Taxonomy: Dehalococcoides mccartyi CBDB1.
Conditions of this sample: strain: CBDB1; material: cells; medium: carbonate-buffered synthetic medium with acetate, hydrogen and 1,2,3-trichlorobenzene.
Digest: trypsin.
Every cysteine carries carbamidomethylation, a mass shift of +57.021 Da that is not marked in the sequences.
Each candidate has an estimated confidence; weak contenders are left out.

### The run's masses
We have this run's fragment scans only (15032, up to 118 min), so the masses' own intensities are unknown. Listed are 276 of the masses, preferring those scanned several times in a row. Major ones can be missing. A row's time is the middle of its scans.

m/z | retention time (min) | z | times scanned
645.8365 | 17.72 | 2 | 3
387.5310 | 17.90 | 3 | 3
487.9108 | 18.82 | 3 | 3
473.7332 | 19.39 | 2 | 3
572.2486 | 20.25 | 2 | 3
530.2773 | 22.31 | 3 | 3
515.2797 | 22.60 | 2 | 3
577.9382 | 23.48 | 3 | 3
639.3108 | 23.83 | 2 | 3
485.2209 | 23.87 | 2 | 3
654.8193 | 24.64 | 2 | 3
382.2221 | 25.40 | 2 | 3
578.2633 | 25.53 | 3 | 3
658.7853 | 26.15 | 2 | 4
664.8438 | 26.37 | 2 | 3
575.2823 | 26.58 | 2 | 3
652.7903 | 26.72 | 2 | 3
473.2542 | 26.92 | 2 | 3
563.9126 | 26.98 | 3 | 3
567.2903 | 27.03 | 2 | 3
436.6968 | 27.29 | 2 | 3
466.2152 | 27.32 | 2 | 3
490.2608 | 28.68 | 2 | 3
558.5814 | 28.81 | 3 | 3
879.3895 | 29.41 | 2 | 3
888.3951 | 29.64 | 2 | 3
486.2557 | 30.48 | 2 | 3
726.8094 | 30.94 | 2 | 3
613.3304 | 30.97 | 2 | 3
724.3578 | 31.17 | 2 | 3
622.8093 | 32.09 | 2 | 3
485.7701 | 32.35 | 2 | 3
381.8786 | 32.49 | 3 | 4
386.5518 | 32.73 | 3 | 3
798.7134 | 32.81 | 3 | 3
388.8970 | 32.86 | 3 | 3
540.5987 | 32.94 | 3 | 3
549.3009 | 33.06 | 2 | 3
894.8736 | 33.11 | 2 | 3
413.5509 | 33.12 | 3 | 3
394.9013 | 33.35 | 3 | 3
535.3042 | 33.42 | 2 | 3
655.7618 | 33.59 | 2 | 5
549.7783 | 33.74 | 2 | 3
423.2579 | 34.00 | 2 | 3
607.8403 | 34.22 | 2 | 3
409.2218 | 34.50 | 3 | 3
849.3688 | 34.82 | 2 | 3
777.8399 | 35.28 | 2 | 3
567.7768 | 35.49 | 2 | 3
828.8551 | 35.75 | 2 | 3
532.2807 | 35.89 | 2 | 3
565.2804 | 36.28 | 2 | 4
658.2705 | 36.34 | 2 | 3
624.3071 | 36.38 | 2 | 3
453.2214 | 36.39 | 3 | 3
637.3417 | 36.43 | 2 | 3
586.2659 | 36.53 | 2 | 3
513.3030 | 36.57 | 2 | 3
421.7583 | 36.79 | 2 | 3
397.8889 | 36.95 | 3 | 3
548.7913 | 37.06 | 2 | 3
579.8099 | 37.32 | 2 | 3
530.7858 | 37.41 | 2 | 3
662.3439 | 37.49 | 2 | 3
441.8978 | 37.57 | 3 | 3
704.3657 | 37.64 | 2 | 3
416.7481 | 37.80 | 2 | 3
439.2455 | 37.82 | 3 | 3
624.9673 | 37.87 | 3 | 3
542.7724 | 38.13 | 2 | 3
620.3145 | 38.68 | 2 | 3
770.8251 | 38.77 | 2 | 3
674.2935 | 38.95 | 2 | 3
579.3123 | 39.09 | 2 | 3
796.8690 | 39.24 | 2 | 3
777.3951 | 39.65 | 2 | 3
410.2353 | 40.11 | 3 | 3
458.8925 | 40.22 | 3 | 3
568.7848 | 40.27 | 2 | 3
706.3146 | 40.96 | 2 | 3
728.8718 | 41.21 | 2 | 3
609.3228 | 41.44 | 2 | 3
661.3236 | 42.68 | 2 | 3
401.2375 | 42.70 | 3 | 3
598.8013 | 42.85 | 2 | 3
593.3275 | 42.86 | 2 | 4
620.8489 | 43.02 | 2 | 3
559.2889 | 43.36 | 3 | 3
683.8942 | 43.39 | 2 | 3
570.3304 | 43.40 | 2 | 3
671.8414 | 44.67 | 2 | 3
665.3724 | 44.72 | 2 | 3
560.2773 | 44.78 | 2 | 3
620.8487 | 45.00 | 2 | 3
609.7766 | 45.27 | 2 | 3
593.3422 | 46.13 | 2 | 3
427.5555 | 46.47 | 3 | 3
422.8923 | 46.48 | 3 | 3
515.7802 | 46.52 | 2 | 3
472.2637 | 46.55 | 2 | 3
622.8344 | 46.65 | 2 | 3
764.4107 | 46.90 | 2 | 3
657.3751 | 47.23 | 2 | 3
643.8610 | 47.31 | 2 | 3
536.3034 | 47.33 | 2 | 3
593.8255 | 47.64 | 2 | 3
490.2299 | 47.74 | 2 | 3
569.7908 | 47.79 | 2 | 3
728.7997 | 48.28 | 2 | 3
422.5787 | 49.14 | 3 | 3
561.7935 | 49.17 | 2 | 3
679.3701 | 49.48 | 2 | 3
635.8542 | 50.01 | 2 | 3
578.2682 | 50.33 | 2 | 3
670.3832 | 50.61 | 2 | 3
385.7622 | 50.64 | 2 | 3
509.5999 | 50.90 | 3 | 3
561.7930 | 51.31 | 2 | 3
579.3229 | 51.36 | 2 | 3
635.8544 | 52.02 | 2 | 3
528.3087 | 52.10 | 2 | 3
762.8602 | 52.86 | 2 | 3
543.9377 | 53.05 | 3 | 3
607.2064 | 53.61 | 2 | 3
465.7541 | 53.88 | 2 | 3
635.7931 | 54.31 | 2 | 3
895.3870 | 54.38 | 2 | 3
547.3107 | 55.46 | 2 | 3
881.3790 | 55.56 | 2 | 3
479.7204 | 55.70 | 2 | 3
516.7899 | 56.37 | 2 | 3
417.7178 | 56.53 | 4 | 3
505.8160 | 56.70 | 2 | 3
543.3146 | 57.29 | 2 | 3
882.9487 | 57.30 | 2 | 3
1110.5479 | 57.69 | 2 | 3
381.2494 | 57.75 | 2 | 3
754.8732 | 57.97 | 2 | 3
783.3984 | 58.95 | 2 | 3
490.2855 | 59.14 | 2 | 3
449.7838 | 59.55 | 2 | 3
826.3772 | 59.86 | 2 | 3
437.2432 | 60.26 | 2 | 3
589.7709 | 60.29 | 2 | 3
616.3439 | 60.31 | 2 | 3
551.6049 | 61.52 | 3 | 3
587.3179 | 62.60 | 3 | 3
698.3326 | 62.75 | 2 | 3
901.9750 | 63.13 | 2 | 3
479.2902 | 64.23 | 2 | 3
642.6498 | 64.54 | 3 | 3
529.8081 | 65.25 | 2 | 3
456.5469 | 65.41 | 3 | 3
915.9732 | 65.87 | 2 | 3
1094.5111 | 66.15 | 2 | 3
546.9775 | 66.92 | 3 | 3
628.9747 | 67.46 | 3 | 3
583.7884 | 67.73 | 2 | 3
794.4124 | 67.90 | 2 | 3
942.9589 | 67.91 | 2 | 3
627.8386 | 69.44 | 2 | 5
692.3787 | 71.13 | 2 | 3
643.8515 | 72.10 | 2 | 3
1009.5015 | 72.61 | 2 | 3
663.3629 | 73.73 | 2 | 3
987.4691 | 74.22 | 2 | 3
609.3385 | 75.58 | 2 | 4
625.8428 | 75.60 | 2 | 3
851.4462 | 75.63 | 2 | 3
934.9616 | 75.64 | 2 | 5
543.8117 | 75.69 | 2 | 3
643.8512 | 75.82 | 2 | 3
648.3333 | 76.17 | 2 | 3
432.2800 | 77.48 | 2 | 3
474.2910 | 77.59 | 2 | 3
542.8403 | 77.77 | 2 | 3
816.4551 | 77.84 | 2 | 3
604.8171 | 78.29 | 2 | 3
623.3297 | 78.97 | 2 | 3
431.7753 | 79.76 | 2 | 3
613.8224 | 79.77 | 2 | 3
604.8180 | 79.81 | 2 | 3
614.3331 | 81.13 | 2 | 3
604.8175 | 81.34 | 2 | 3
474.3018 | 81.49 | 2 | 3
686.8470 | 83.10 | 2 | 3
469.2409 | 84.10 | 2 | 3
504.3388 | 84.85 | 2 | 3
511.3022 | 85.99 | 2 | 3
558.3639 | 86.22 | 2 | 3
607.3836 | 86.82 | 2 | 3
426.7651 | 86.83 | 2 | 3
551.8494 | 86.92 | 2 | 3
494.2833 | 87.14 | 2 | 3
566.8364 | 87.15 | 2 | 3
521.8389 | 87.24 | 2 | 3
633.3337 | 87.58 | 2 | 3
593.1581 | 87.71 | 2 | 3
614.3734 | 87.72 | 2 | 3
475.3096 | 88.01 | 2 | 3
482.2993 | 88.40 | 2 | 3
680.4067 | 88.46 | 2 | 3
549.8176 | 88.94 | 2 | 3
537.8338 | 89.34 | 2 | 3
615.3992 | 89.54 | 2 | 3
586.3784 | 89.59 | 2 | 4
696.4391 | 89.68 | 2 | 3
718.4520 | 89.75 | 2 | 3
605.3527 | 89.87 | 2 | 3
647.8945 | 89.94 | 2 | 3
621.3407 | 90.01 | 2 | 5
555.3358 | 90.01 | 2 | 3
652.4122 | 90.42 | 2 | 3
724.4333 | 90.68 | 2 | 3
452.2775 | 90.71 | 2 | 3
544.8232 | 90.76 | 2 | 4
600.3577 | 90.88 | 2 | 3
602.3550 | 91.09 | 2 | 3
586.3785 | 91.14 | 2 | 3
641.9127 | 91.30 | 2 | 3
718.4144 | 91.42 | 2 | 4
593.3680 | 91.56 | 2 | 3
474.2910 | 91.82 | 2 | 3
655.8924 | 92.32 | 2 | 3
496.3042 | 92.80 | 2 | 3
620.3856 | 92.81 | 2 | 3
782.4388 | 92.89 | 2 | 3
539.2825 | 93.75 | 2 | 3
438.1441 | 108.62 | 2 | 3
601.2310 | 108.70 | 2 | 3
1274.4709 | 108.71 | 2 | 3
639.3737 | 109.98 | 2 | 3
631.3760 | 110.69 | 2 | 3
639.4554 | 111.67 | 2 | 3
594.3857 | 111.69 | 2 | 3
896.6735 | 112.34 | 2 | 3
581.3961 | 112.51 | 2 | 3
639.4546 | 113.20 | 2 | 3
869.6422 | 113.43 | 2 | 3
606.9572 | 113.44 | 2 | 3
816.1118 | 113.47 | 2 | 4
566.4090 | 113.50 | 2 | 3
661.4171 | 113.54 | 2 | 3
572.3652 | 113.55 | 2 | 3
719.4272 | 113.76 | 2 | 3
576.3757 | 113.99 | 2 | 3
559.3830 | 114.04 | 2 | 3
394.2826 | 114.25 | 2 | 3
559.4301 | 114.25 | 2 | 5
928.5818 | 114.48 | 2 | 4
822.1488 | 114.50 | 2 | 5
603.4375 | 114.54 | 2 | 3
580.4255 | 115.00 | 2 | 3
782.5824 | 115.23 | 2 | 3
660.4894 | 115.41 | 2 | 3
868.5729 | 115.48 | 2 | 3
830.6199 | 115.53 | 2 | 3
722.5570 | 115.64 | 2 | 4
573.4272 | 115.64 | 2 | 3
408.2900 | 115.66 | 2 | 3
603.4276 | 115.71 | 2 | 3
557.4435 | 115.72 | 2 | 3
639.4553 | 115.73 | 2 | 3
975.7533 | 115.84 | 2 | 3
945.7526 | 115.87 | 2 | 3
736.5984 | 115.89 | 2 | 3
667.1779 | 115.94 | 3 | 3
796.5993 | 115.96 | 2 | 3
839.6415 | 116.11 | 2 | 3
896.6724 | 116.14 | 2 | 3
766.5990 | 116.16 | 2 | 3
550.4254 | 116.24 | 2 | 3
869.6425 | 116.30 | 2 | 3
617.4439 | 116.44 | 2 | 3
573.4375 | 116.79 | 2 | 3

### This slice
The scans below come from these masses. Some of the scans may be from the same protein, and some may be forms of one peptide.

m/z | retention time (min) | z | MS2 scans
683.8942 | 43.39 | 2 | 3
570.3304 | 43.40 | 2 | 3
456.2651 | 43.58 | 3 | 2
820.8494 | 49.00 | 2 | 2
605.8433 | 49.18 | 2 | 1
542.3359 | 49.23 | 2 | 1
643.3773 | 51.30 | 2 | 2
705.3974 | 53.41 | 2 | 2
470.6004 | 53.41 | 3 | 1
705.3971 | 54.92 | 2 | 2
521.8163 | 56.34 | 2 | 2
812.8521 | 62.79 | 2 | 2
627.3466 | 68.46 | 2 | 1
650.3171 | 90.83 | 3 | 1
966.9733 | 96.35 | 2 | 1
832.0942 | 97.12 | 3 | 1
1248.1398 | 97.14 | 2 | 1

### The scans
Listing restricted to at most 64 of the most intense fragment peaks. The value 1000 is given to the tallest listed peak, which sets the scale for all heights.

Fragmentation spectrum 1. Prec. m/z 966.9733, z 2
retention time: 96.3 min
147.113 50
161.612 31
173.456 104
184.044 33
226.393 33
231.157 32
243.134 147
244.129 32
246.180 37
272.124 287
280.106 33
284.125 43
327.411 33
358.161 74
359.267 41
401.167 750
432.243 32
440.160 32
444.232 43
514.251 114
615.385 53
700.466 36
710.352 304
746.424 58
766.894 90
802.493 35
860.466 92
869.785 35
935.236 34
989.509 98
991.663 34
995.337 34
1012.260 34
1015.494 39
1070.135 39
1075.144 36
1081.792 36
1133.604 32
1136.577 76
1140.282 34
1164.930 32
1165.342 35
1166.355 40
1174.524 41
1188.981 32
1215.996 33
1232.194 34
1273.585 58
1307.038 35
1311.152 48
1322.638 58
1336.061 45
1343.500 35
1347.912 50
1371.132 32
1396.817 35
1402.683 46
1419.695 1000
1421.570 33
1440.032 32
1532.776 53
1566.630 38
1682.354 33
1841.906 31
Top candidate: (+43.01)-DIELPDAFENMGAQLVK - 85%
Source protein: Chaperonin GroEL (groEL, Q3ZYW8)
Peak labels: 147.113: y1; 243.134: internal-IE; 244.129: a2; 246.180: y2; 272.124: b2; 284.125: internal-PDA; 359.267: y3; 401.167: b3; 514.251: b4; 615.385: y6; 710.352: y13++; 746.424: y7; 766.894: y14++; 860.466: y8; 989.509: y9; 1136.577: y10; 1322.638: y12; 1419.695: y13; 1532.776: y14

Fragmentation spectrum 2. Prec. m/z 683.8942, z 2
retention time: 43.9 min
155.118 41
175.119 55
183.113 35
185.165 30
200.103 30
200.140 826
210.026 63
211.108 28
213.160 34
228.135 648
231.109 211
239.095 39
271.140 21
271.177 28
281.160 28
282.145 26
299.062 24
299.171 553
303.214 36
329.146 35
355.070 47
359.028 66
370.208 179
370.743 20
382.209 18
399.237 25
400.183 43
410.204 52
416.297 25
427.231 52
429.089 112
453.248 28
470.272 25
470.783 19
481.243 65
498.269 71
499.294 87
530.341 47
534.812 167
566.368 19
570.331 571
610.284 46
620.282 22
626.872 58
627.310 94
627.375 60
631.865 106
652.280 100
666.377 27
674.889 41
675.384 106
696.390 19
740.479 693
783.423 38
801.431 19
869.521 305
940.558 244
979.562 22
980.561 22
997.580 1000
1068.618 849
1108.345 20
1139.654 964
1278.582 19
Top candidate: NIAAGAEPINLKR - 99%
Source protein: Chaperonin GroEL (groEL, Q3ZYW8)
Peak labels: 175.119: y1; 200.103: internal-AAG; 200.140: a2; 211.108: b2-NH3; 228.135: b2; 271.140: internal-AAGA; 271.177: a3; 281.160: b3-H2O; 282.145: b3-NH3; 299.171: b3; 303.214: y2; 329.146: internal-AGAE; 370.208: b4; 370.743: y6++; 399.237: a5; 410.204: b5-NH3; 416.297: y3; 427.231: b5; 470.272: a6; 470.783: y8++; 481.243: b6-NH3; 498.269: b6; 499.294: y9++; 530.341: y4; 534.812: y10++; 566.368: internal-PINLK; 570.331: y11++; 610.284: b7-NH3; 626.872: y12++; 627.310: b7; 627.375: y12++ iso1; 674.889: prec-H2O++; 675.384: prec-NH3++; 740.479: y6; 869.521: y7; 940.558: y8; 979.562: y9-H2O; 980.561: y9-NH3; 997.580: y9; 1068.618: y10; 1139.654: y11

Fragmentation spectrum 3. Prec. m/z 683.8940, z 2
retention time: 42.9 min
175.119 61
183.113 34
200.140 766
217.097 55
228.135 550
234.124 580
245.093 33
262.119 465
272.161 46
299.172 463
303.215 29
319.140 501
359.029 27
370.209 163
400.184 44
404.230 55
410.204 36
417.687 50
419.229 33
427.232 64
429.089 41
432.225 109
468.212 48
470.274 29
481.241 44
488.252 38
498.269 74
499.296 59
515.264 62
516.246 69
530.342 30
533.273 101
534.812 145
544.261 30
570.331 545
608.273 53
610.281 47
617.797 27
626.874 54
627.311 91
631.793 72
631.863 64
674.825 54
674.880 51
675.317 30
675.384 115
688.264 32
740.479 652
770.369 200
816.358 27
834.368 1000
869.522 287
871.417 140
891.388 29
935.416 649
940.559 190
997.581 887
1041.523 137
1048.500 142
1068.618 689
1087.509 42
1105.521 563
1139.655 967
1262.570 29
The same precursor as scan 2. Shared peaks include that scan's y8, y9, y9++, y10, y10++, y11, y11++ and y12++.
Top candidate: NIAAGAEPINLKR - 99%
Source protein: Chaperonin GroEL (groEL, Q3ZYW8)
Peak labels: 175.119: y1; 200.140: a2; 228.135: b2; 299.172: b3; 303.215: y2; 370.209: b4; 410.204: b5-NH3; 427.232: b5; 470.274: a6; 481.241: b6-NH3; 498.269: b6; 499.296: y9++; 530.342: y4; 534.812: y10++; 570.331: y11++; 610.281: b7-NH3; 626.874: y12++; 627.311: b7; 675.384: prec-NH3++; 740.479: y6; 869.522: y7; 940.559: y8; 997.581: y9; 1068.618: y10; 1139.655: y11
Another precursor seems to contribute: NFGLTPENM(+15.99)AEK (2+, m/z 683.82): 262.119: b2; 319.140: b3; 432.225: b4; 533.273: b5; 608.273: y5; 834.368: y7; 935.416: y8; 1048.500: y9; 1105.521: y10

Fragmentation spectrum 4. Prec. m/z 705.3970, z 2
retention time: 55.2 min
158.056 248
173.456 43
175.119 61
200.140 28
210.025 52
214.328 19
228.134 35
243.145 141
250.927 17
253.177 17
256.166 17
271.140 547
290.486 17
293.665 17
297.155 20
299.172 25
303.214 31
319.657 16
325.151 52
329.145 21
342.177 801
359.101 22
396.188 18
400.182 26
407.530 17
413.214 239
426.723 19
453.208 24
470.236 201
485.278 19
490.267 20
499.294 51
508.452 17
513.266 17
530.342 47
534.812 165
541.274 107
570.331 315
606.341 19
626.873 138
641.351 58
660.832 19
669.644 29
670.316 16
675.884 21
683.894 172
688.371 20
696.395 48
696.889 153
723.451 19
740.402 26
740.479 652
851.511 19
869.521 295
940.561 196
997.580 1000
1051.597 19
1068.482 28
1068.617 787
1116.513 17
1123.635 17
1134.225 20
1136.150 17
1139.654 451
Compared with scan 2, this peptide measures about 43.01 Da heavier. Shared peaks include that scan's y8, y9, y9++, y10, y10++, y11, y11++ and y12++. Shifted by that mass: scan 2's b2 to 271.140, b3 to 342.177, b4 to 413.214, b5 to 470.236, b6 to 541.274.
Top candidate: (+43.01)-NIAAGAEPINLKR - 85%
Source protein: Chaperonin GroEL (groEL, Q3ZYW8)
Peak labels: 158.056: b1; 175.119: y1; 200.140: internal-IN-CO; 228.134: internal-IN; 243.145: a2; 256.166: internal-IAA; 271.140: b2; 303.214: y2; 325.151: b3-NH3; 329.145: internal-AGAE; 342.177: b3; 396.188: b4-NH3; 413.214: b4; 453.208: b5-NH3; 470.236: b5; 499.294: y9++; 530.342: y4; 534.812: y10++; 541.274: b6; 570.331: y11++; 626.873: y12++; 670.316: b7; 696.395: prec-H2O++; 696.889: prec-NH3++; 723.451: y6-NH3; 740.479: y6; 851.511: y7-H2O; 869.521: y7; 940.561: y8; 997.580: y9; 1051.597: y10-NH3; 1068.617: y10; 1139.654: y11

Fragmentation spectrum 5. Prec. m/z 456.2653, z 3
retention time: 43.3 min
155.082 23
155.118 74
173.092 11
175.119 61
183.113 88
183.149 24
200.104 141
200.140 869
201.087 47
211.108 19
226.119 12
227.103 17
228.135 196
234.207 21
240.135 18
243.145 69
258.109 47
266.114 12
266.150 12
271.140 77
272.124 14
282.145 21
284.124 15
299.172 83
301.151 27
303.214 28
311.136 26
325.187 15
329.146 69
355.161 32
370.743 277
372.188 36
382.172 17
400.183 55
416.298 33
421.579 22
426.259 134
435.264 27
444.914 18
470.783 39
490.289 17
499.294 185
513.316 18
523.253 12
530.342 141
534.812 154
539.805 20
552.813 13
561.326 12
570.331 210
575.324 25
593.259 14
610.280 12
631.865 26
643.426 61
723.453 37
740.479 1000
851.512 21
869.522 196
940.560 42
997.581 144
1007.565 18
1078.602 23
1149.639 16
Same neutral mass as scan 2, at another charge. The peaks in common include that scan's y6++, y7, y8, y8++, y9, y9++, y10++ and y11++.
Top candidate: NIAAGAEPINLKR - 99%
Source protein: Chaperonin GroEL (groEL, Q3ZYW8)
Peak labels: 173.092: internal-AE-CO; 175.119: y1; 200.104: internal-AAG; 200.140: a2; 201.087: internal-AE; 211.108: b2-NH3; 227.103: internal-EP; 228.135: b2; 258.109: internal-GAE; 271.140: internal-AAGA; 282.145: b3-NH3; 299.172: b3; 303.214: y2; 325.187: internal-PIN; 329.146: internal-AGAE; 355.161: internal-GAEP; 370.743: y6++; 416.298: y3; 426.259: y7-H2O++; 435.264: y7++; 470.783: y8++; 490.289: y9-H2O++; 499.294: y9++; 513.316: y4-NH3; 530.342: y4; 534.812: y10++; 561.326: y11-H2O++; 570.331: y11++; 610.280: b7-NH3; 643.426: y5; 723.453: y6-NH3; 740.479: y6; 851.512: y7-H2O; 869.522: y7; 940.560: y8; 997.581: y9

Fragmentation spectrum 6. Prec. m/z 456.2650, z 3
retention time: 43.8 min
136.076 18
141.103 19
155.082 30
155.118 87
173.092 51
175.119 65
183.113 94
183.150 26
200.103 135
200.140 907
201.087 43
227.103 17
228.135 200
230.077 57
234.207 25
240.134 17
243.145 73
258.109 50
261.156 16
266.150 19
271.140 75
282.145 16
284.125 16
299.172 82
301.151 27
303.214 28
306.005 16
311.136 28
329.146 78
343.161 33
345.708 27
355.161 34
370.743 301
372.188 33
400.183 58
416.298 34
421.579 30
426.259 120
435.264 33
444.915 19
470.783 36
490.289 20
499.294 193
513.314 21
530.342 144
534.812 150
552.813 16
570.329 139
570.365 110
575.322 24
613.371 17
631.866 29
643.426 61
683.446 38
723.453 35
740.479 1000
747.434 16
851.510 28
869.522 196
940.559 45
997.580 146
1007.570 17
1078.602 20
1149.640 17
Same neutral mass as scan 3, at another charge. Shared peaks include that scan's y4, y6, y7, y8, y9, y9++, y10++ and y11++.
Top candidate: NIAAGAEPINLKR - 99%
Source protein: Chaperonin GroEL (groEL, Q3ZYW8)
Peak labels: 173.092: internal-AE-CO; 175.119: y1; 200.103: internal-AAG; 200.140: a2; 201.087: internal-AE; 227.103: internal-EP; 228.135: b2; 258.109: internal-GAE; 271.140: internal-AAGA; 282.145: b3-NH3; 299.172: b3; 303.214: y2; 329.146: internal-AGAE; 355.161: internal-GAEP; 370.743: y6++; 416.298: y3; 426.259: y7-H2O++; 435.264: y7++; 470.783: y8++; 490.289: y9-H2O++; 499.294: y9++; 513.314: y4-NH3; 530.342: y4; 534.812: y10++; 570.329: y11++; 643.426: y5; 723.453: y6-NH3; 740.479: y6; 851.510: y7-H2O; 869.522: y7; 940.559: y8; 997.580: y9
Another precursor seems to contribute: NDIPLVGGK (2+, m/z 456.76): 230.077: b2; 261.156: y3; 343.161: b3; 570.365: y6; 683.446: y7

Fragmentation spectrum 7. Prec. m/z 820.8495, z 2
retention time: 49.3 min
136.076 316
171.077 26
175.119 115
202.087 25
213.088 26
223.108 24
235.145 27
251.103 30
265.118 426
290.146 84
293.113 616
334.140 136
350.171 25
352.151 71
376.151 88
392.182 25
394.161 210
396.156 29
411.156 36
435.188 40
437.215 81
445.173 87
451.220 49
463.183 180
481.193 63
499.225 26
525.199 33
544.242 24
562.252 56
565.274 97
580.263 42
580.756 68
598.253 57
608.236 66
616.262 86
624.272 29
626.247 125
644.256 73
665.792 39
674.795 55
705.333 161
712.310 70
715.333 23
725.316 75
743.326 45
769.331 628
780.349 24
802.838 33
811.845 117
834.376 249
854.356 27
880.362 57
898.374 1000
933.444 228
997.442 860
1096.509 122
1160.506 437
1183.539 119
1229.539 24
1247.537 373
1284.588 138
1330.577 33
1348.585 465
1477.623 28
Top candidate: YETSYVEGM(+15.99)QFDR - 99%
Source protein: Chaperonin GroEL (groEL, Q3ZYW8)
Peak labels: 136.076: Y immonium; 175.119: y1; 223.108: internal-SY-CO; 251.103: internal-SY; 265.118: a2; 290.146: y2; 293.113: b2; 334.140: internal-TSY-H2O; 350.171: internal-SYV; 352.151: internal-TSY; 376.151: b3-H2O; 392.182: internal-YVE; 394.161: b3; 437.215: y3; 451.220: internal-TSYV; 463.183: b4-H2O; 481.193: b4; 499.225: y8++; 565.274: y4; 580.756: y9++; 616.262: a5; 624.272: y10++; 626.247: b5-H2O; 644.256: b5; 665.792: y11-H2O++; 674.795: y11++; 705.333: y6-CH4SO; 712.310: y5; 715.333: a6; 725.316: b6-H2O; 743.326: b6; 769.331: y6; 811.845: prec-H2O++; 834.376: y7-CH4SO; 854.356: b7-H2O; 880.362: y7-H2O; 898.374: y7; 933.444: y8-CH4SO; 997.442: y8; 1096.509: y9-CH4SO; 1160.506: y9; 1183.539: y10-CH4SO; 1247.537: y10; 1284.588: y11-CH4SO; 1330.577: y11-H2O; 1348.585: y11; 1477.623: y12

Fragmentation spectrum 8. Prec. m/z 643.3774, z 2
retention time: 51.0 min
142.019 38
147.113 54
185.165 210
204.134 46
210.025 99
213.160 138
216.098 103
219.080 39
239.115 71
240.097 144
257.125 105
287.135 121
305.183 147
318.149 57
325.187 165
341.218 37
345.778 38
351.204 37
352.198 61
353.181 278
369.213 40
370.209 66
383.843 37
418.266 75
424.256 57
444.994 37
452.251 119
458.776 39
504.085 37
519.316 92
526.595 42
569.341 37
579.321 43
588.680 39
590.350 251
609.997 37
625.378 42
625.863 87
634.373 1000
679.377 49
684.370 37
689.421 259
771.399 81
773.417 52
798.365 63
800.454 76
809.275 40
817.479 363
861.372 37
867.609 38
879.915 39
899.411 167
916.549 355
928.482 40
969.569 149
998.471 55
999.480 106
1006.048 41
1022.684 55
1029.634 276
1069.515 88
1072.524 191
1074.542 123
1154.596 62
Top candidate: QQIVQVATITGK - 99%
Source protein: Chaperonin GroEL (groEL, Q3ZYW8)
Peak labels: 147.113: y1; 185.165: internal-IV-CO; 204.134: y2; 213.160: internal-IV; 239.115: b2-H2O; 240.097: b2-NH3; 257.125: b2; 305.183: y3; 341.218: internal-QIV; 352.198: b3-H2O; 353.181: b3-NH3; 370.209: b3; 418.266: y4; 452.251: b4-NH3; 458.776: y9++; 519.316: y5; 579.321: b5-H2O; 590.350: y6; 634.373: prec-H2O++; 679.377: b6-NH3; 689.421: y7; 800.454: y8-NH3; 817.479: y8; 916.549: y9; 1029.634: y10

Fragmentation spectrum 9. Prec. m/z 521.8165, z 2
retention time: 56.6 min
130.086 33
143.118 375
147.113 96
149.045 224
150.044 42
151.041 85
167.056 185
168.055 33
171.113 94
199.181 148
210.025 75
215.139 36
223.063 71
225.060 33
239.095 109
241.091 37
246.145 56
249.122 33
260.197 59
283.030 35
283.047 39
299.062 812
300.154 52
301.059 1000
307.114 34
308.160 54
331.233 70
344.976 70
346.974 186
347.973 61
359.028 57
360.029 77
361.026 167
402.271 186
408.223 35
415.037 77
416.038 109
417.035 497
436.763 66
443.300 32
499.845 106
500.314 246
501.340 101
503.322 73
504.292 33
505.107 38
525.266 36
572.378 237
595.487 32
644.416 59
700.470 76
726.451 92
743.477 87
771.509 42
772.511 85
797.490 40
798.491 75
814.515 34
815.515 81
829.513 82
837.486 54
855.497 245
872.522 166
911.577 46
Top candidate: GIEK(+43.01)AVAALK - 90%
Source protein: Chaperonin GroEL (groEL, Q3ZYW8)
Peak labels: 130.086: y1-NH3; 143.118: a2; 147.113: y1; 171.113: b2; 260.197: y2; 300.154: b3; 331.233: y3; 402.271: y4; 436.763: y8++; 501.340: y5; 525.266: b5-NH3; 572.378: y6; 726.451: y7-NH3; 743.477: y7; 855.497: y8-NH3; 872.522: y8

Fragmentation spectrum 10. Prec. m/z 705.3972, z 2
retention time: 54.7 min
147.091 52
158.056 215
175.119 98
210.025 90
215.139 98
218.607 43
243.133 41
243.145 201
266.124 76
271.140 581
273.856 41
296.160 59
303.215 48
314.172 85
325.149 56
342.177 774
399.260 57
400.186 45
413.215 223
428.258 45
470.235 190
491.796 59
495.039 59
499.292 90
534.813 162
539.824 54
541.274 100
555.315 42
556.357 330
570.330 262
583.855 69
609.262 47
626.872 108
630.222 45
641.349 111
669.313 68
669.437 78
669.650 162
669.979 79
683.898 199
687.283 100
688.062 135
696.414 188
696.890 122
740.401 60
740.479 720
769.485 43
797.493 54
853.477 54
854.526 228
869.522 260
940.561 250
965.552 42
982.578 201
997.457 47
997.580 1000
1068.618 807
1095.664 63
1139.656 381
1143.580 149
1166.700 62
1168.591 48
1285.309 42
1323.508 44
The same precursor as scan 4. Recurring here: scan 4's y8, y9, y9++, y10, y10++, y11, y11++ and y12++.
Top candidate: (+43.01)-NIAAGAEPINLKR - 90%
Source protein: Chaperonin GroEL (groEL, Q3ZYW8)
Peak labels: 158.056: b1; 175.119: y1; 243.145: a2; 271.140: b2; 303.215: y2; 325.149: b3-NH3; 342.177: b3; 413.215: b4; 470.235: b5; 499.292: y9++; 534.813: y10++; 541.274: b6; 570.330: y11++; 626.872: y12++; 696.890: prec-NH3++; 740.479: y6; 869.522: y7; 940.561: y8; 997.580: y9; 1068.618: y10; 1139.656: y11

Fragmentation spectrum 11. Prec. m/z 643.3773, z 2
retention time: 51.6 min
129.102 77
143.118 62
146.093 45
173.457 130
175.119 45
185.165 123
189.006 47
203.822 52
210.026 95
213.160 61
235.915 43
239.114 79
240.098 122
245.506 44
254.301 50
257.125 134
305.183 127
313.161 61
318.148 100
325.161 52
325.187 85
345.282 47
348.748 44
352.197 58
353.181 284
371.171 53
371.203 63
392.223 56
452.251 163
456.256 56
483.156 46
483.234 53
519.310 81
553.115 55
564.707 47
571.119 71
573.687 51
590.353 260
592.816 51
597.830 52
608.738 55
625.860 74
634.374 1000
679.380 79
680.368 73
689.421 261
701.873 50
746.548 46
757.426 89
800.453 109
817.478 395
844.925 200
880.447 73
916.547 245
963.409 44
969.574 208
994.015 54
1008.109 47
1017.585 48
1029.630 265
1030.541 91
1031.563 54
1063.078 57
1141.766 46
The same precursor as scan 8. Recurring here: scan 8's b2, y3, y5, y6, y7, y8, y9 and y10.
Top candidate: QQIVQVATITGK - 99%
Source protein: Chaperonin GroEL (groEL, Q3ZYW8)
Peak labels: 129.102: y1-H2O; 185.165: internal-IV-CO; 213.160: internal-IV; 239.114: b2-H2O; 240.098: b2-NH3; 257.125: b2; 305.183: y3; 352.197: b3-H2O; 353.181: b3-NH3; 452.251: b4-NH3; 519.310: y5; 590.353: y6; 634.374: prec-H2O++; 679.380: b6-NH3; 689.421: y7; 800.453: y8-NH3; 817.478: y8; 916.547: y9; 1029.630: y10

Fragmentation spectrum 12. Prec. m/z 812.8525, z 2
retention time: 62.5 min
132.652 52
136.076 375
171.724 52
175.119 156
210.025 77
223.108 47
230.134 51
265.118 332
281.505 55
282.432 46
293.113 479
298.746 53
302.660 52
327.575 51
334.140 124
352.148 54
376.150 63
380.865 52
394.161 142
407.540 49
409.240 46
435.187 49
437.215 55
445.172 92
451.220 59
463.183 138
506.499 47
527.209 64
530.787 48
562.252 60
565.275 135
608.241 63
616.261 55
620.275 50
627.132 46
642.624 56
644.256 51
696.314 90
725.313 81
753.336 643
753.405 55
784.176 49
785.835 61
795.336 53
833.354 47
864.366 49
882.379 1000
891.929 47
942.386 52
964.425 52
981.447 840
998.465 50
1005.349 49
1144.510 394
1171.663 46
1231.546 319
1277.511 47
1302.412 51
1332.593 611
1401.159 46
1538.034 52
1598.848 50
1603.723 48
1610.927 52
Against scan 7, this peptide measures about 15.99 Da lighter. The peaks in common include scan 7's b2, b3, b5, y1, y3 and y4. Shifted by that mass: scan 7's y5 to 696.314, y6 to 753.336, y7 to 882.379, y8 to 981.447, y9 to 1144.510.
Top candidate: YETSYVEGMQFDR - 99%
Source protein: Chaperonin GroEL (groEL, Q3ZYW8)
Peak labels: 136.076: Y immonium; 175.119: y1; 265.118: a2; 293.113: b2; 334.140: internal-TSY-H2O; 352.148: internal-TSY; 376.150: b3-H2O; 394.161: b3; 437.215: y3; 451.220: internal-TSYV; 463.183: b4-H2O; 565.275: y4; 616.261: a5; 644.256: b5; 696.314: y5; 725.313: b6-H2O; 753.336: y6; 864.366: y7-H2O; 882.379: y7; 964.425: y8-NH3; 981.447: y8; 1144.510: y9; 1231.546: y10; 1332.593: y11

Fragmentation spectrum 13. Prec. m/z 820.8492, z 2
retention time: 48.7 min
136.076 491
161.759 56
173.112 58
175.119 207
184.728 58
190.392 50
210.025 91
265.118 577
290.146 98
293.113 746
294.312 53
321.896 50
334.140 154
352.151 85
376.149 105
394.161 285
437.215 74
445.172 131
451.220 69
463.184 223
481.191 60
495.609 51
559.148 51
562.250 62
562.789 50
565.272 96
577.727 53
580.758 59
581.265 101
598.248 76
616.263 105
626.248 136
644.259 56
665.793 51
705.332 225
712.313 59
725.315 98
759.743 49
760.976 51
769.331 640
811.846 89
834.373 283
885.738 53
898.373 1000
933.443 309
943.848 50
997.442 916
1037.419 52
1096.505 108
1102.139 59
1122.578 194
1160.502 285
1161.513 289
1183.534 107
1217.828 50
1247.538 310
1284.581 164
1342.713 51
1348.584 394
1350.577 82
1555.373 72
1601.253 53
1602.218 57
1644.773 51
Same precursor as scan 7. Shared peaks include that scan's y5, y6, y7, y8, y9, y9++, y10 and y11.
Top candidate: YETSYVEGM(+15.99)QFDR - 99%
Source protein: Chaperonin GroEL (groEL, Q3ZYW8)
Peak labels: 136.076: Y immonium; 175.119: y1; 265.118: a2; 290.146: y2; 293.113: b2; 334.140: internal-TSY-H2O; 352.151: internal-TSY; 376.149: b3-H2O; 394.161: b3; 437.215: y3; 451.220: internal-TSYV; 463.184: b4-H2O; 481.191: b4; 565.272: y4; 580.758: y9++; 616.263: a5; 626.248: b5-H2O; 644.259: b5; 665.793: y11-H2O++; 705.332: y6-CH4SO; 712.313: y5; 725.315: b6-H2O; 769.331: y6; 811.846: prec-H2O++; 834.373: y7-CH4SO; 898.373: y7; 933.443: y8-CH4SO; 997.442: y8; 1096.505: y9-CH4SO; 1160.502: y9; 1161.513: y9 iso1; 1183.534: y10-CH4SO; 1247.538: y10; 1284.581: y11-CH4SO; 1348.584: y11

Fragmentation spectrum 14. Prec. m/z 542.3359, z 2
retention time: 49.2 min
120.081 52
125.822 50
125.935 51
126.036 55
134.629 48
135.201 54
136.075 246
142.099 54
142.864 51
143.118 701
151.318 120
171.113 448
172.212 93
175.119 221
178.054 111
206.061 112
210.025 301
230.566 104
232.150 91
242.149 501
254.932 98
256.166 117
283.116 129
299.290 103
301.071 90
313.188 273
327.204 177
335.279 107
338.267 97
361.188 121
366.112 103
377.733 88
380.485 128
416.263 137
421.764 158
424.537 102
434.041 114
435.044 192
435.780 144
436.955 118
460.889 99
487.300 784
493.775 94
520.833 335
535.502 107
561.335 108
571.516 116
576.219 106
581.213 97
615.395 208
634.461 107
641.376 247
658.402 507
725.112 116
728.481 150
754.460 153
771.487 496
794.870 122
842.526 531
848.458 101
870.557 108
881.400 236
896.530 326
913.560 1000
Top candidate: AVAALK(+43.01)AQLR - 90%
Source protein: Chaperonin GroEL (groEL, Q3ZYW8)
Peak labels: 143.118: a2; 171.113: b2; 175.119: y1; 242.149: b3; 256.166: internal-AAL; 313.188: b4; 377.733: y6-NH3++; 416.263: y3; 421.764: y7++; 487.300: y4; 641.376: y5-NH3; 658.402: y5; 754.460: y6-NH3; 771.487: y6; 842.526: y7; 896.530: y8-NH3; 913.560: y8

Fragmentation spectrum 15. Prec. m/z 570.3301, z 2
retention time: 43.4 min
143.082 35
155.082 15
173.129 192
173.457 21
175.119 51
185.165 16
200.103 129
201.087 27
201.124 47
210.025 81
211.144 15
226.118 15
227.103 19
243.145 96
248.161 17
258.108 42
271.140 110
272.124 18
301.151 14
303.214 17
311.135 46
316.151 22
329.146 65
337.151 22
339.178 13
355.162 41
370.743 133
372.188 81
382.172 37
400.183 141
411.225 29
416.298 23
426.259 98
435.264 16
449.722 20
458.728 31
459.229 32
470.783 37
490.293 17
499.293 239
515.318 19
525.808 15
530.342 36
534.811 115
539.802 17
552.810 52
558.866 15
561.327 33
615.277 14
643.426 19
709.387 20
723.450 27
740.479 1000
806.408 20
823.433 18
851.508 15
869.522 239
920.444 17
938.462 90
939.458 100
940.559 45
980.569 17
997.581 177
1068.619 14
Against scan 6, the neutral mass is about 227.13 Da lighter. Shared peaks include that scan's y6++, y7, y7++, y8, y8++, y9, y9++ and y10++.
Top candidate: AAGAEPINLKR - 99%
Source protein: Chaperonin GroEL (groEL, Q3ZYW8)
Peak labels: 143.082: b2; 175.119: y1; 200.103: b3; 201.087: internal-AE; 211.144: internal-PI; 227.103: internal-EP; 243.145: a4; 258.108: internal-GAE; 271.140: b4; 303.214: y2; 329.146: internal-AGAE; 355.162: internal-GAEP; 370.743: y6++; 372.188: a5; 382.172: b5-H2O; 400.183: b5; 411.225: internal-AEPI; 416.298: y3; 426.259: y7-H2O++; 435.264: y7++; 470.783: y8++; 490.293: y9-H2O++; 499.293: y9++; 525.808: y10-H2O++; 530.342: y4; 534.811: y10++; 561.327: prec-H2O++; 643.426: y5; 723.450: y6-NH3; 740.479: y6; 851.508: y7-H2O; 869.522: y7; 940.559: y8; 997.581: y9; 1068.619: y10

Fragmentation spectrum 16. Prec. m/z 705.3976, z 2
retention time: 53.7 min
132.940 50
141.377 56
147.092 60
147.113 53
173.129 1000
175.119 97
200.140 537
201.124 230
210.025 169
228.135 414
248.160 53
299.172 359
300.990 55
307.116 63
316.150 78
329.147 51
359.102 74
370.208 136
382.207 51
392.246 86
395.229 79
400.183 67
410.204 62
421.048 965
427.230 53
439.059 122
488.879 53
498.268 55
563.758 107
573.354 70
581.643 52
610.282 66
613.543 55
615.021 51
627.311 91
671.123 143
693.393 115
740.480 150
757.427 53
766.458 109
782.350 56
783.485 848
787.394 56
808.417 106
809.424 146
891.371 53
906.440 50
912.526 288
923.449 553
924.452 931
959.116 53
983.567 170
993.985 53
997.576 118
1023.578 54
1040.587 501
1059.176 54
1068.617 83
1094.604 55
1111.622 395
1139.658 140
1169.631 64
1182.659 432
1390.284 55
Relative to scan 5, this peptide measures about 43.01 Da heavier. The peaks in common include scan 5's b2, b3 and y1. Moved by the same mass, divided by the ion's charge: that scan's y6 to 783.485, y6++ to 392.246, y7 to 912.526, y8 to 983.567, y9 to 1040.587.
Top candidate: NIAAGAEPINLK(+43.01)R - 90%
Source protein: Chaperonin GroEL (groEL, Q3ZYW8)
Peak labels: 175.119: y1; 200.140: a2; 228.135: b2; 299.172: b3; 329.147: internal-AGAE; 370.208: b4; 392.246: y6++; 410.204: b5-NH3; 427.230: b5; 498.268: b6; 610.282: b7-NH3; 627.311: b7; 766.458: y6-NH3; 783.485: y6; 912.526: y7; 983.567: y8; 1040.587: y9; 1094.604: y10-NH3; 1111.622: y10; 1182.659: y11

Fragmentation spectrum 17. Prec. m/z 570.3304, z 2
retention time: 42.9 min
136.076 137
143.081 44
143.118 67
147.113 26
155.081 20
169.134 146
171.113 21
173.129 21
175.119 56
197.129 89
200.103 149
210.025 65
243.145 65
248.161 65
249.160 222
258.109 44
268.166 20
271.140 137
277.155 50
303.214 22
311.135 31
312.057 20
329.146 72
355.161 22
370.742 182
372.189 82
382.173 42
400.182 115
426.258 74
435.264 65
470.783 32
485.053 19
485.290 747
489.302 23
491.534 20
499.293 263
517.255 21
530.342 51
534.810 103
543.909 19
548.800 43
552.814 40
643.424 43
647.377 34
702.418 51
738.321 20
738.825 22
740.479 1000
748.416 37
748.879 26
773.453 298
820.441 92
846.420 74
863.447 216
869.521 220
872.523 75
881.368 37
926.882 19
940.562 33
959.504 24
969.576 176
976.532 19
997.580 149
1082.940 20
The same precursor as scan 15. Recurring here: scan 15's y6++, y7, y7++, y8, y8++, y9, y9++ and y10++.
Top candidate: AAGAEPINLKR - 99%
Source protein: Chaperonin GroEL (groEL, Q3ZYW8)
Peak labels: 143.081: b2; 175.119: y1; 200.103: b3; 243.145: a4; 258.109: internal-GAE; 271.140: b4; 303.214: y2; 329.146: internal-AGAE; 355.161: internal-GAEP; 370.742: y6++; 372.189: a5; 382.173: b5-H2O; 400.182: b5; 426.258: y7-H2O++; 435.264: y7++; 470.783: y8++; 499.293: y9++; 530.342: y4; 534.810: y10++; 643.424: y5; 740.479: y6; 869.521: y7; 940.562: y8; 997.580: y9

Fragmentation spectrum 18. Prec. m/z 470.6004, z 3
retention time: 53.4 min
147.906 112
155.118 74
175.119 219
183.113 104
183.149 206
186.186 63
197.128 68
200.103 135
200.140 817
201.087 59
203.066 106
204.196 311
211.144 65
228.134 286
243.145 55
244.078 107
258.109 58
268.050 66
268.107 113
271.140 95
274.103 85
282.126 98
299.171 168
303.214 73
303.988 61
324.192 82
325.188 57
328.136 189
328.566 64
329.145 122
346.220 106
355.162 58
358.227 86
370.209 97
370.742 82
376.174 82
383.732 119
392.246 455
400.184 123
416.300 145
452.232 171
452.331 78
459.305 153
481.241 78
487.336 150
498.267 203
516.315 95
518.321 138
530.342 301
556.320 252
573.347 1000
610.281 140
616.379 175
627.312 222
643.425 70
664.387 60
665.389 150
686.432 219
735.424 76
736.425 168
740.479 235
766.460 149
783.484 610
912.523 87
Same neutral mass as scan 16, in a different charge state and at about the same time. The peaks in common include scan 16's b3, b4, b6, b7, y1, y6, y6++ and y7.
Top candidate: NIAAGAEPINLK(+43.01)R - 90%
Source protein: Chaperonin GroEL (groEL, Q3ZYW8)
Peak labels: 175.119: y1; 183.149: internal-PI-CO; 200.103: internal-AAG; 200.140: a2; 201.087: internal-AE; 211.144: internal-PI; 228.134: b2; 258.109: internal-GAE; 271.140: internal-AAGA; 299.171: b3; 325.188: internal-PIN; 329.145: internal-AGAE; 346.220: y2; 355.162: internal-GAEP; 370.209: b4; 383.732: y6-NH3++; 392.246: y6++; 459.305: y3; 481.241: b6-NH3; 498.267: b6; 556.320: y10++; 573.347: y4; 610.281: b7-NH3; 627.312: b7; 686.432: y5; 766.460: y6-NH3; 783.484: y6; 912.523: y7

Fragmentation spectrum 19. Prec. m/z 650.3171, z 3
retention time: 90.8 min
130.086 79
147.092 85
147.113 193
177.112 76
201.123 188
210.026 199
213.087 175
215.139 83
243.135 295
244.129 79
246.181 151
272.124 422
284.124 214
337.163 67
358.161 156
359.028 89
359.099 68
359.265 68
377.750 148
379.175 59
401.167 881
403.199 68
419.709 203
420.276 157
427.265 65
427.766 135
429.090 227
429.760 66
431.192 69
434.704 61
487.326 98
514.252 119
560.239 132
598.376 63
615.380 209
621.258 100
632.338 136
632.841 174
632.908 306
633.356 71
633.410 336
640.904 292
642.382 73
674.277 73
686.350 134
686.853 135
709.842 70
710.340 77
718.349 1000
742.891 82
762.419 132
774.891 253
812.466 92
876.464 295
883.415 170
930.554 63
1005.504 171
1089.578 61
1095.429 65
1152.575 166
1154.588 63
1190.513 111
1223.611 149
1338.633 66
Compared with scan 1, this peptide measures about 16.00 Da heavier. The peaks in common include that scan's b2, b3, b4, y1, y2, y3 and y6. Moved by the same mass: scan 1's y7 to 762.419, y8 to 876.464, y9 to 1005.504, y10 to 1152.575, y12 to 1338.633.
Top candidate: (+43.01)-DIELPDAFENM(+15.99)GAQLVK - 85%
Source protein: Chaperonin GroEL (groEL, Q3ZYW8)
Peak labels: 130.086: y1-NH3; 147.113: y1; 213.087: internal-PD; 215.139: internal-IE-CO; 243.135: internal-IE; 244.129: a2; 246.181: y2; 272.124: b2; 284.124: internal-PDA; 359.265: y3; 401.167: b3; 431.192: internal-PDAF; 487.326: y4; 514.252: b4; 560.239: internal-PDAFE; 615.380: y6; 674.277: internal-PDAFEN; 686.350: y13-CH4SO++; 686.853: y13-CH4SO++ iso1; 709.842: y13-NH3++; 710.340: y13-NH3++ iso1; 718.349: y13++; 742.891: y14-CH4SO++; 762.419: y7; 774.891: y14++; 812.466: y8-CH4SO; 876.464: y8; 1005.504: y9; 1152.575: y10; 1223.611: y11; 1338.633: y12

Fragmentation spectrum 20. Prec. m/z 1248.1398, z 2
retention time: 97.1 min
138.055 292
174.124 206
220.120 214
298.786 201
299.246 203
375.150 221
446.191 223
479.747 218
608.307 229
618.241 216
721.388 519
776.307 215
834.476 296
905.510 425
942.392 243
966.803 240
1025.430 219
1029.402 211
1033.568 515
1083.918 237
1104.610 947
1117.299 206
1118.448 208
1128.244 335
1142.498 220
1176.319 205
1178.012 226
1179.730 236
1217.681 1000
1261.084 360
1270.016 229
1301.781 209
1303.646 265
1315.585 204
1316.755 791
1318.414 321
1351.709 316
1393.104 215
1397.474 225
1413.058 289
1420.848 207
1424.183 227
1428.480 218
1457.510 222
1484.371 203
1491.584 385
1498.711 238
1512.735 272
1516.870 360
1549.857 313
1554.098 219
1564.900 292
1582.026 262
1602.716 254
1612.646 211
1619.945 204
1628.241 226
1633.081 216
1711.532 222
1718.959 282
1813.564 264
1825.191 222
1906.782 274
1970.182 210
Top candidate: TSDAAGDGTTTSIVLAQAIINEAFK selected as M+1 - 50%; TSDAAGDGTTTSIVLAQALINEAFK selected as M+1 - 50%
Source protein: Chaperonin GroEL (groEL, Q3ZYW8)
Peak labels (best match): 375.150: b4; 446.191: b5; 608.307: y5; 618.241: b7; 721.388: y6; 776.307: b9; 834.476: y7; 905.510: y8; 1033.568: y9; 1104.610: y10; 1217.681: y11; 1316.755: y12; 1516.870: y14; 1718.959: y16

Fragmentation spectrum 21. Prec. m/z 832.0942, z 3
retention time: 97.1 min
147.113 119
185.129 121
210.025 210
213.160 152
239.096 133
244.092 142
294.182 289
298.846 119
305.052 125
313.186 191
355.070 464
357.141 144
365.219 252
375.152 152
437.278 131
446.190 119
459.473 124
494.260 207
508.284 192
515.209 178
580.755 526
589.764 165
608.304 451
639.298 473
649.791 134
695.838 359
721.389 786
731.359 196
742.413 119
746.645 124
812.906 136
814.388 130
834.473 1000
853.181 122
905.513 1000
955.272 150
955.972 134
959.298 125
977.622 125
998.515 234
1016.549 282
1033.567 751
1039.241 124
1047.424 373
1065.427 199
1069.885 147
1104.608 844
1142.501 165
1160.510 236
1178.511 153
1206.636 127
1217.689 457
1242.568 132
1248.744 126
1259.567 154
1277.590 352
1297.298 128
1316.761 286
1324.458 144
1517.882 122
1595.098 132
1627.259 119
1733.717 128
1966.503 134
Top candidate: TSDAAGDGTTTSIVLAQAIINEAFK - 50%; TSDAAGDGTTTSIVLAQALINEAFK - 50%
Source protein: Chaperonin GroEL (groEL, Q3ZYW8)
Peak labels (best match): 147.113: y1; 185.129: internal-LA; 213.160: internal-IV; 244.092: internal-NE; 294.182: y2; 313.186: internal-LAQ; 357.141: b4-H2O; 365.219: y3; 375.152: b4; 446.190: b5; 494.260: y4; 508.284: y9-H2O++; 608.304: y5; 721.389: y6; 834.473: y7; 905.513: y8; 1016.549: y9-NH3; 1033.567: y9; 1047.424: b12-H2O; 1065.427: b12; 1104.608: y10; 1160.510: b13-H2O; 1178.511: b13; 1217.689: y11; 1259.567: b14-H2O; 1277.590: b14; 1316.761: y12

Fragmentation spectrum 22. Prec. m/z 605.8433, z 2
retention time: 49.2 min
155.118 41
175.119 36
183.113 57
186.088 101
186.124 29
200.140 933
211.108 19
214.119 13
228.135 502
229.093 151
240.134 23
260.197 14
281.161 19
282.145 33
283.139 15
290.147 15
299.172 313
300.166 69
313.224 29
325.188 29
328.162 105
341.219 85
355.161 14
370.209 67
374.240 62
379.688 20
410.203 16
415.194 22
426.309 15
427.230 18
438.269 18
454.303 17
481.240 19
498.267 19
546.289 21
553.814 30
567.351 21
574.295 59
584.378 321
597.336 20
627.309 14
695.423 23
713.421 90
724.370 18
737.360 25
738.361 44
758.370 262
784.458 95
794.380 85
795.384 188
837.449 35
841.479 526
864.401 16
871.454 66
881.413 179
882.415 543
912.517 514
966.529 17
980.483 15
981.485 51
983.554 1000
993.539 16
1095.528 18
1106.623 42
Against scan 6, this peptide measures about 156.10 Da lighter. Recurring here: that scan's b2 and b3. Moved by the same mass: scan 6's y3 to 260.197 (y2 here), y4 to 374.240 (y3 here), y6 to 584.378 (y5 here), y7 to 713.421 (y6 here), y8 to 784.458 (y7 here).
Top candidate: NIAAGAEPINLK - 99%
Source protein: Chaperonin GroEL (groEL, Q3ZYW8)
Peak labels: 200.140: a2; 211.108: b2-NH3; 228.135: b2; 260.197: y2; 281.161: b3-H2O; 282.145: b3-NH3; 299.172: b3; 325.188: internal-PIN; 355.161: internal-GAEP; 370.209: b4; 374.240: y3; 410.203: b5-NH3; 427.230: b5; 438.269: internal-PINL; 481.240: b6-NH3; 498.267: b6; 567.351: y5-NH3; 584.378: y5; 597.336: prec-NH3++; 627.309: b7; 713.421: y6; 724.370: b8; 784.458: y7; 837.449: b9; 841.479: y8; 912.517: y9; 966.529: y10-NH3; 983.554: y10
Another precursor seems to contribute: GGIIIPDAAQEK (2+, m/z 606.34): 341.219: b4; 454.303: b5; 546.289: y5; 758.370: y7; 871.454: y8

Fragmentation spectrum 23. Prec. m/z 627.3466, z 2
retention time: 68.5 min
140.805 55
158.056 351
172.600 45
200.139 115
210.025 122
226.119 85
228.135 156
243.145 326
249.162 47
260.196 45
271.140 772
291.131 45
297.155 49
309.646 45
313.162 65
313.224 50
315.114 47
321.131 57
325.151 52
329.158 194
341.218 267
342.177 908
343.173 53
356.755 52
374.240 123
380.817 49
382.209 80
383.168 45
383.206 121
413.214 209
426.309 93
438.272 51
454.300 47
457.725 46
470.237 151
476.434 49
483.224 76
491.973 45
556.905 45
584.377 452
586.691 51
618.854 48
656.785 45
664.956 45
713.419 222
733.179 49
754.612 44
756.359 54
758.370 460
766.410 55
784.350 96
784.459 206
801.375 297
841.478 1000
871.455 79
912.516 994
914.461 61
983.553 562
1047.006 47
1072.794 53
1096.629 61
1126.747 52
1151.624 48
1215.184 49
Against scan 22, this peptide measures about 43.01 Da heavier. The peaks in common include that scan's y2, y3, y5, y6, y7, y8, y9 and y10. Moved by the same mass: that scan's b2 to 271.140, b3 to 342.177, b4 to 413.214, b5 to 470.237.
Top candidate: (+43.01)-NIAAGAEPINLK - 90%
Source protein: Chaperonin GroEL (groEL, Q3ZYW8)
Peak labels: 158.056: b1; 200.139: internal-IN-CO; 228.135: internal-IN; 243.145: a2; 260.196: y2; 271.140: b2; 325.151: b3-NH3; 341.218: internal-INL; 342.177: b3; 374.240: y3; 413.214: b4; 438.272: internal-PINL; 470.237: b5; 584.377: y5; 713.419: y6; 784.459: y7; 841.478: y8; 912.516: y9; 983.553: y10; 1096.629: y11

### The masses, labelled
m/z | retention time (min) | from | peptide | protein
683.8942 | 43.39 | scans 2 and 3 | NIAAGAEPINLKR | groEL
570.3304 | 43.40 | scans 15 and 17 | AAGAEPINLKR | groEL
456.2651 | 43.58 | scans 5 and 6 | NIAAGAEPINLKR | groEL
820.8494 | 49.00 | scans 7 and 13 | YETSYVEGM(+15.99)QFDR | groEL
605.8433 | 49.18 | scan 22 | NIAAGAEPINLK | groEL
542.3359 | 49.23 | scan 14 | AVAALK(+43.01)AQLR | groEL
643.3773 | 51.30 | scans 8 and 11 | QQIVQVATITGK | groEL
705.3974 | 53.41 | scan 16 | NIAAGAEPINLK(+43.01)R | groEL
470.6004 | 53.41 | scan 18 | NIAAGAEPINLK(+43.01)R | groEL
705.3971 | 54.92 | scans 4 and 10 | (+43.01)-NIAAGAEPINLKR | groEL
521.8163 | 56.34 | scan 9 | GIEK(+43.01)AVAALK | groEL
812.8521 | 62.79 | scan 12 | YETSYVEGMQFDR | groEL
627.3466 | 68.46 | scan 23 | (+43.01)-NIAAGAEPINLK | groEL
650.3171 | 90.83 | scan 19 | (+43.01)-DIELPDAFENM(+15.99)GAQLVK | groEL
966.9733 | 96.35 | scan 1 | (+43.01)-DIELPDAFENMGAQLVK | groEL
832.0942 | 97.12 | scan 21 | TSDAAGDGTTTSIVLAQAIINEAFK (I or L uncertain) | groEL
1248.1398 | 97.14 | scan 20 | TSDAAGDGTTTSIVLAQAIINEAFK selected as M+1 (I or L uncertain) | groEL

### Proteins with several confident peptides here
- Scans 1, 2, 3, 4, 5, 6, 7, 8, 9, 10, 11, 12, 13, 14, 15, 16, 17, 18, 19, 20, 21, 22 and 23: 9 peptides of Chaperonin GroEL (groEL, Q3ZYW8). These scans cover residues 58-74, 80-131, 141-152 and 183-195 of its 537 residues.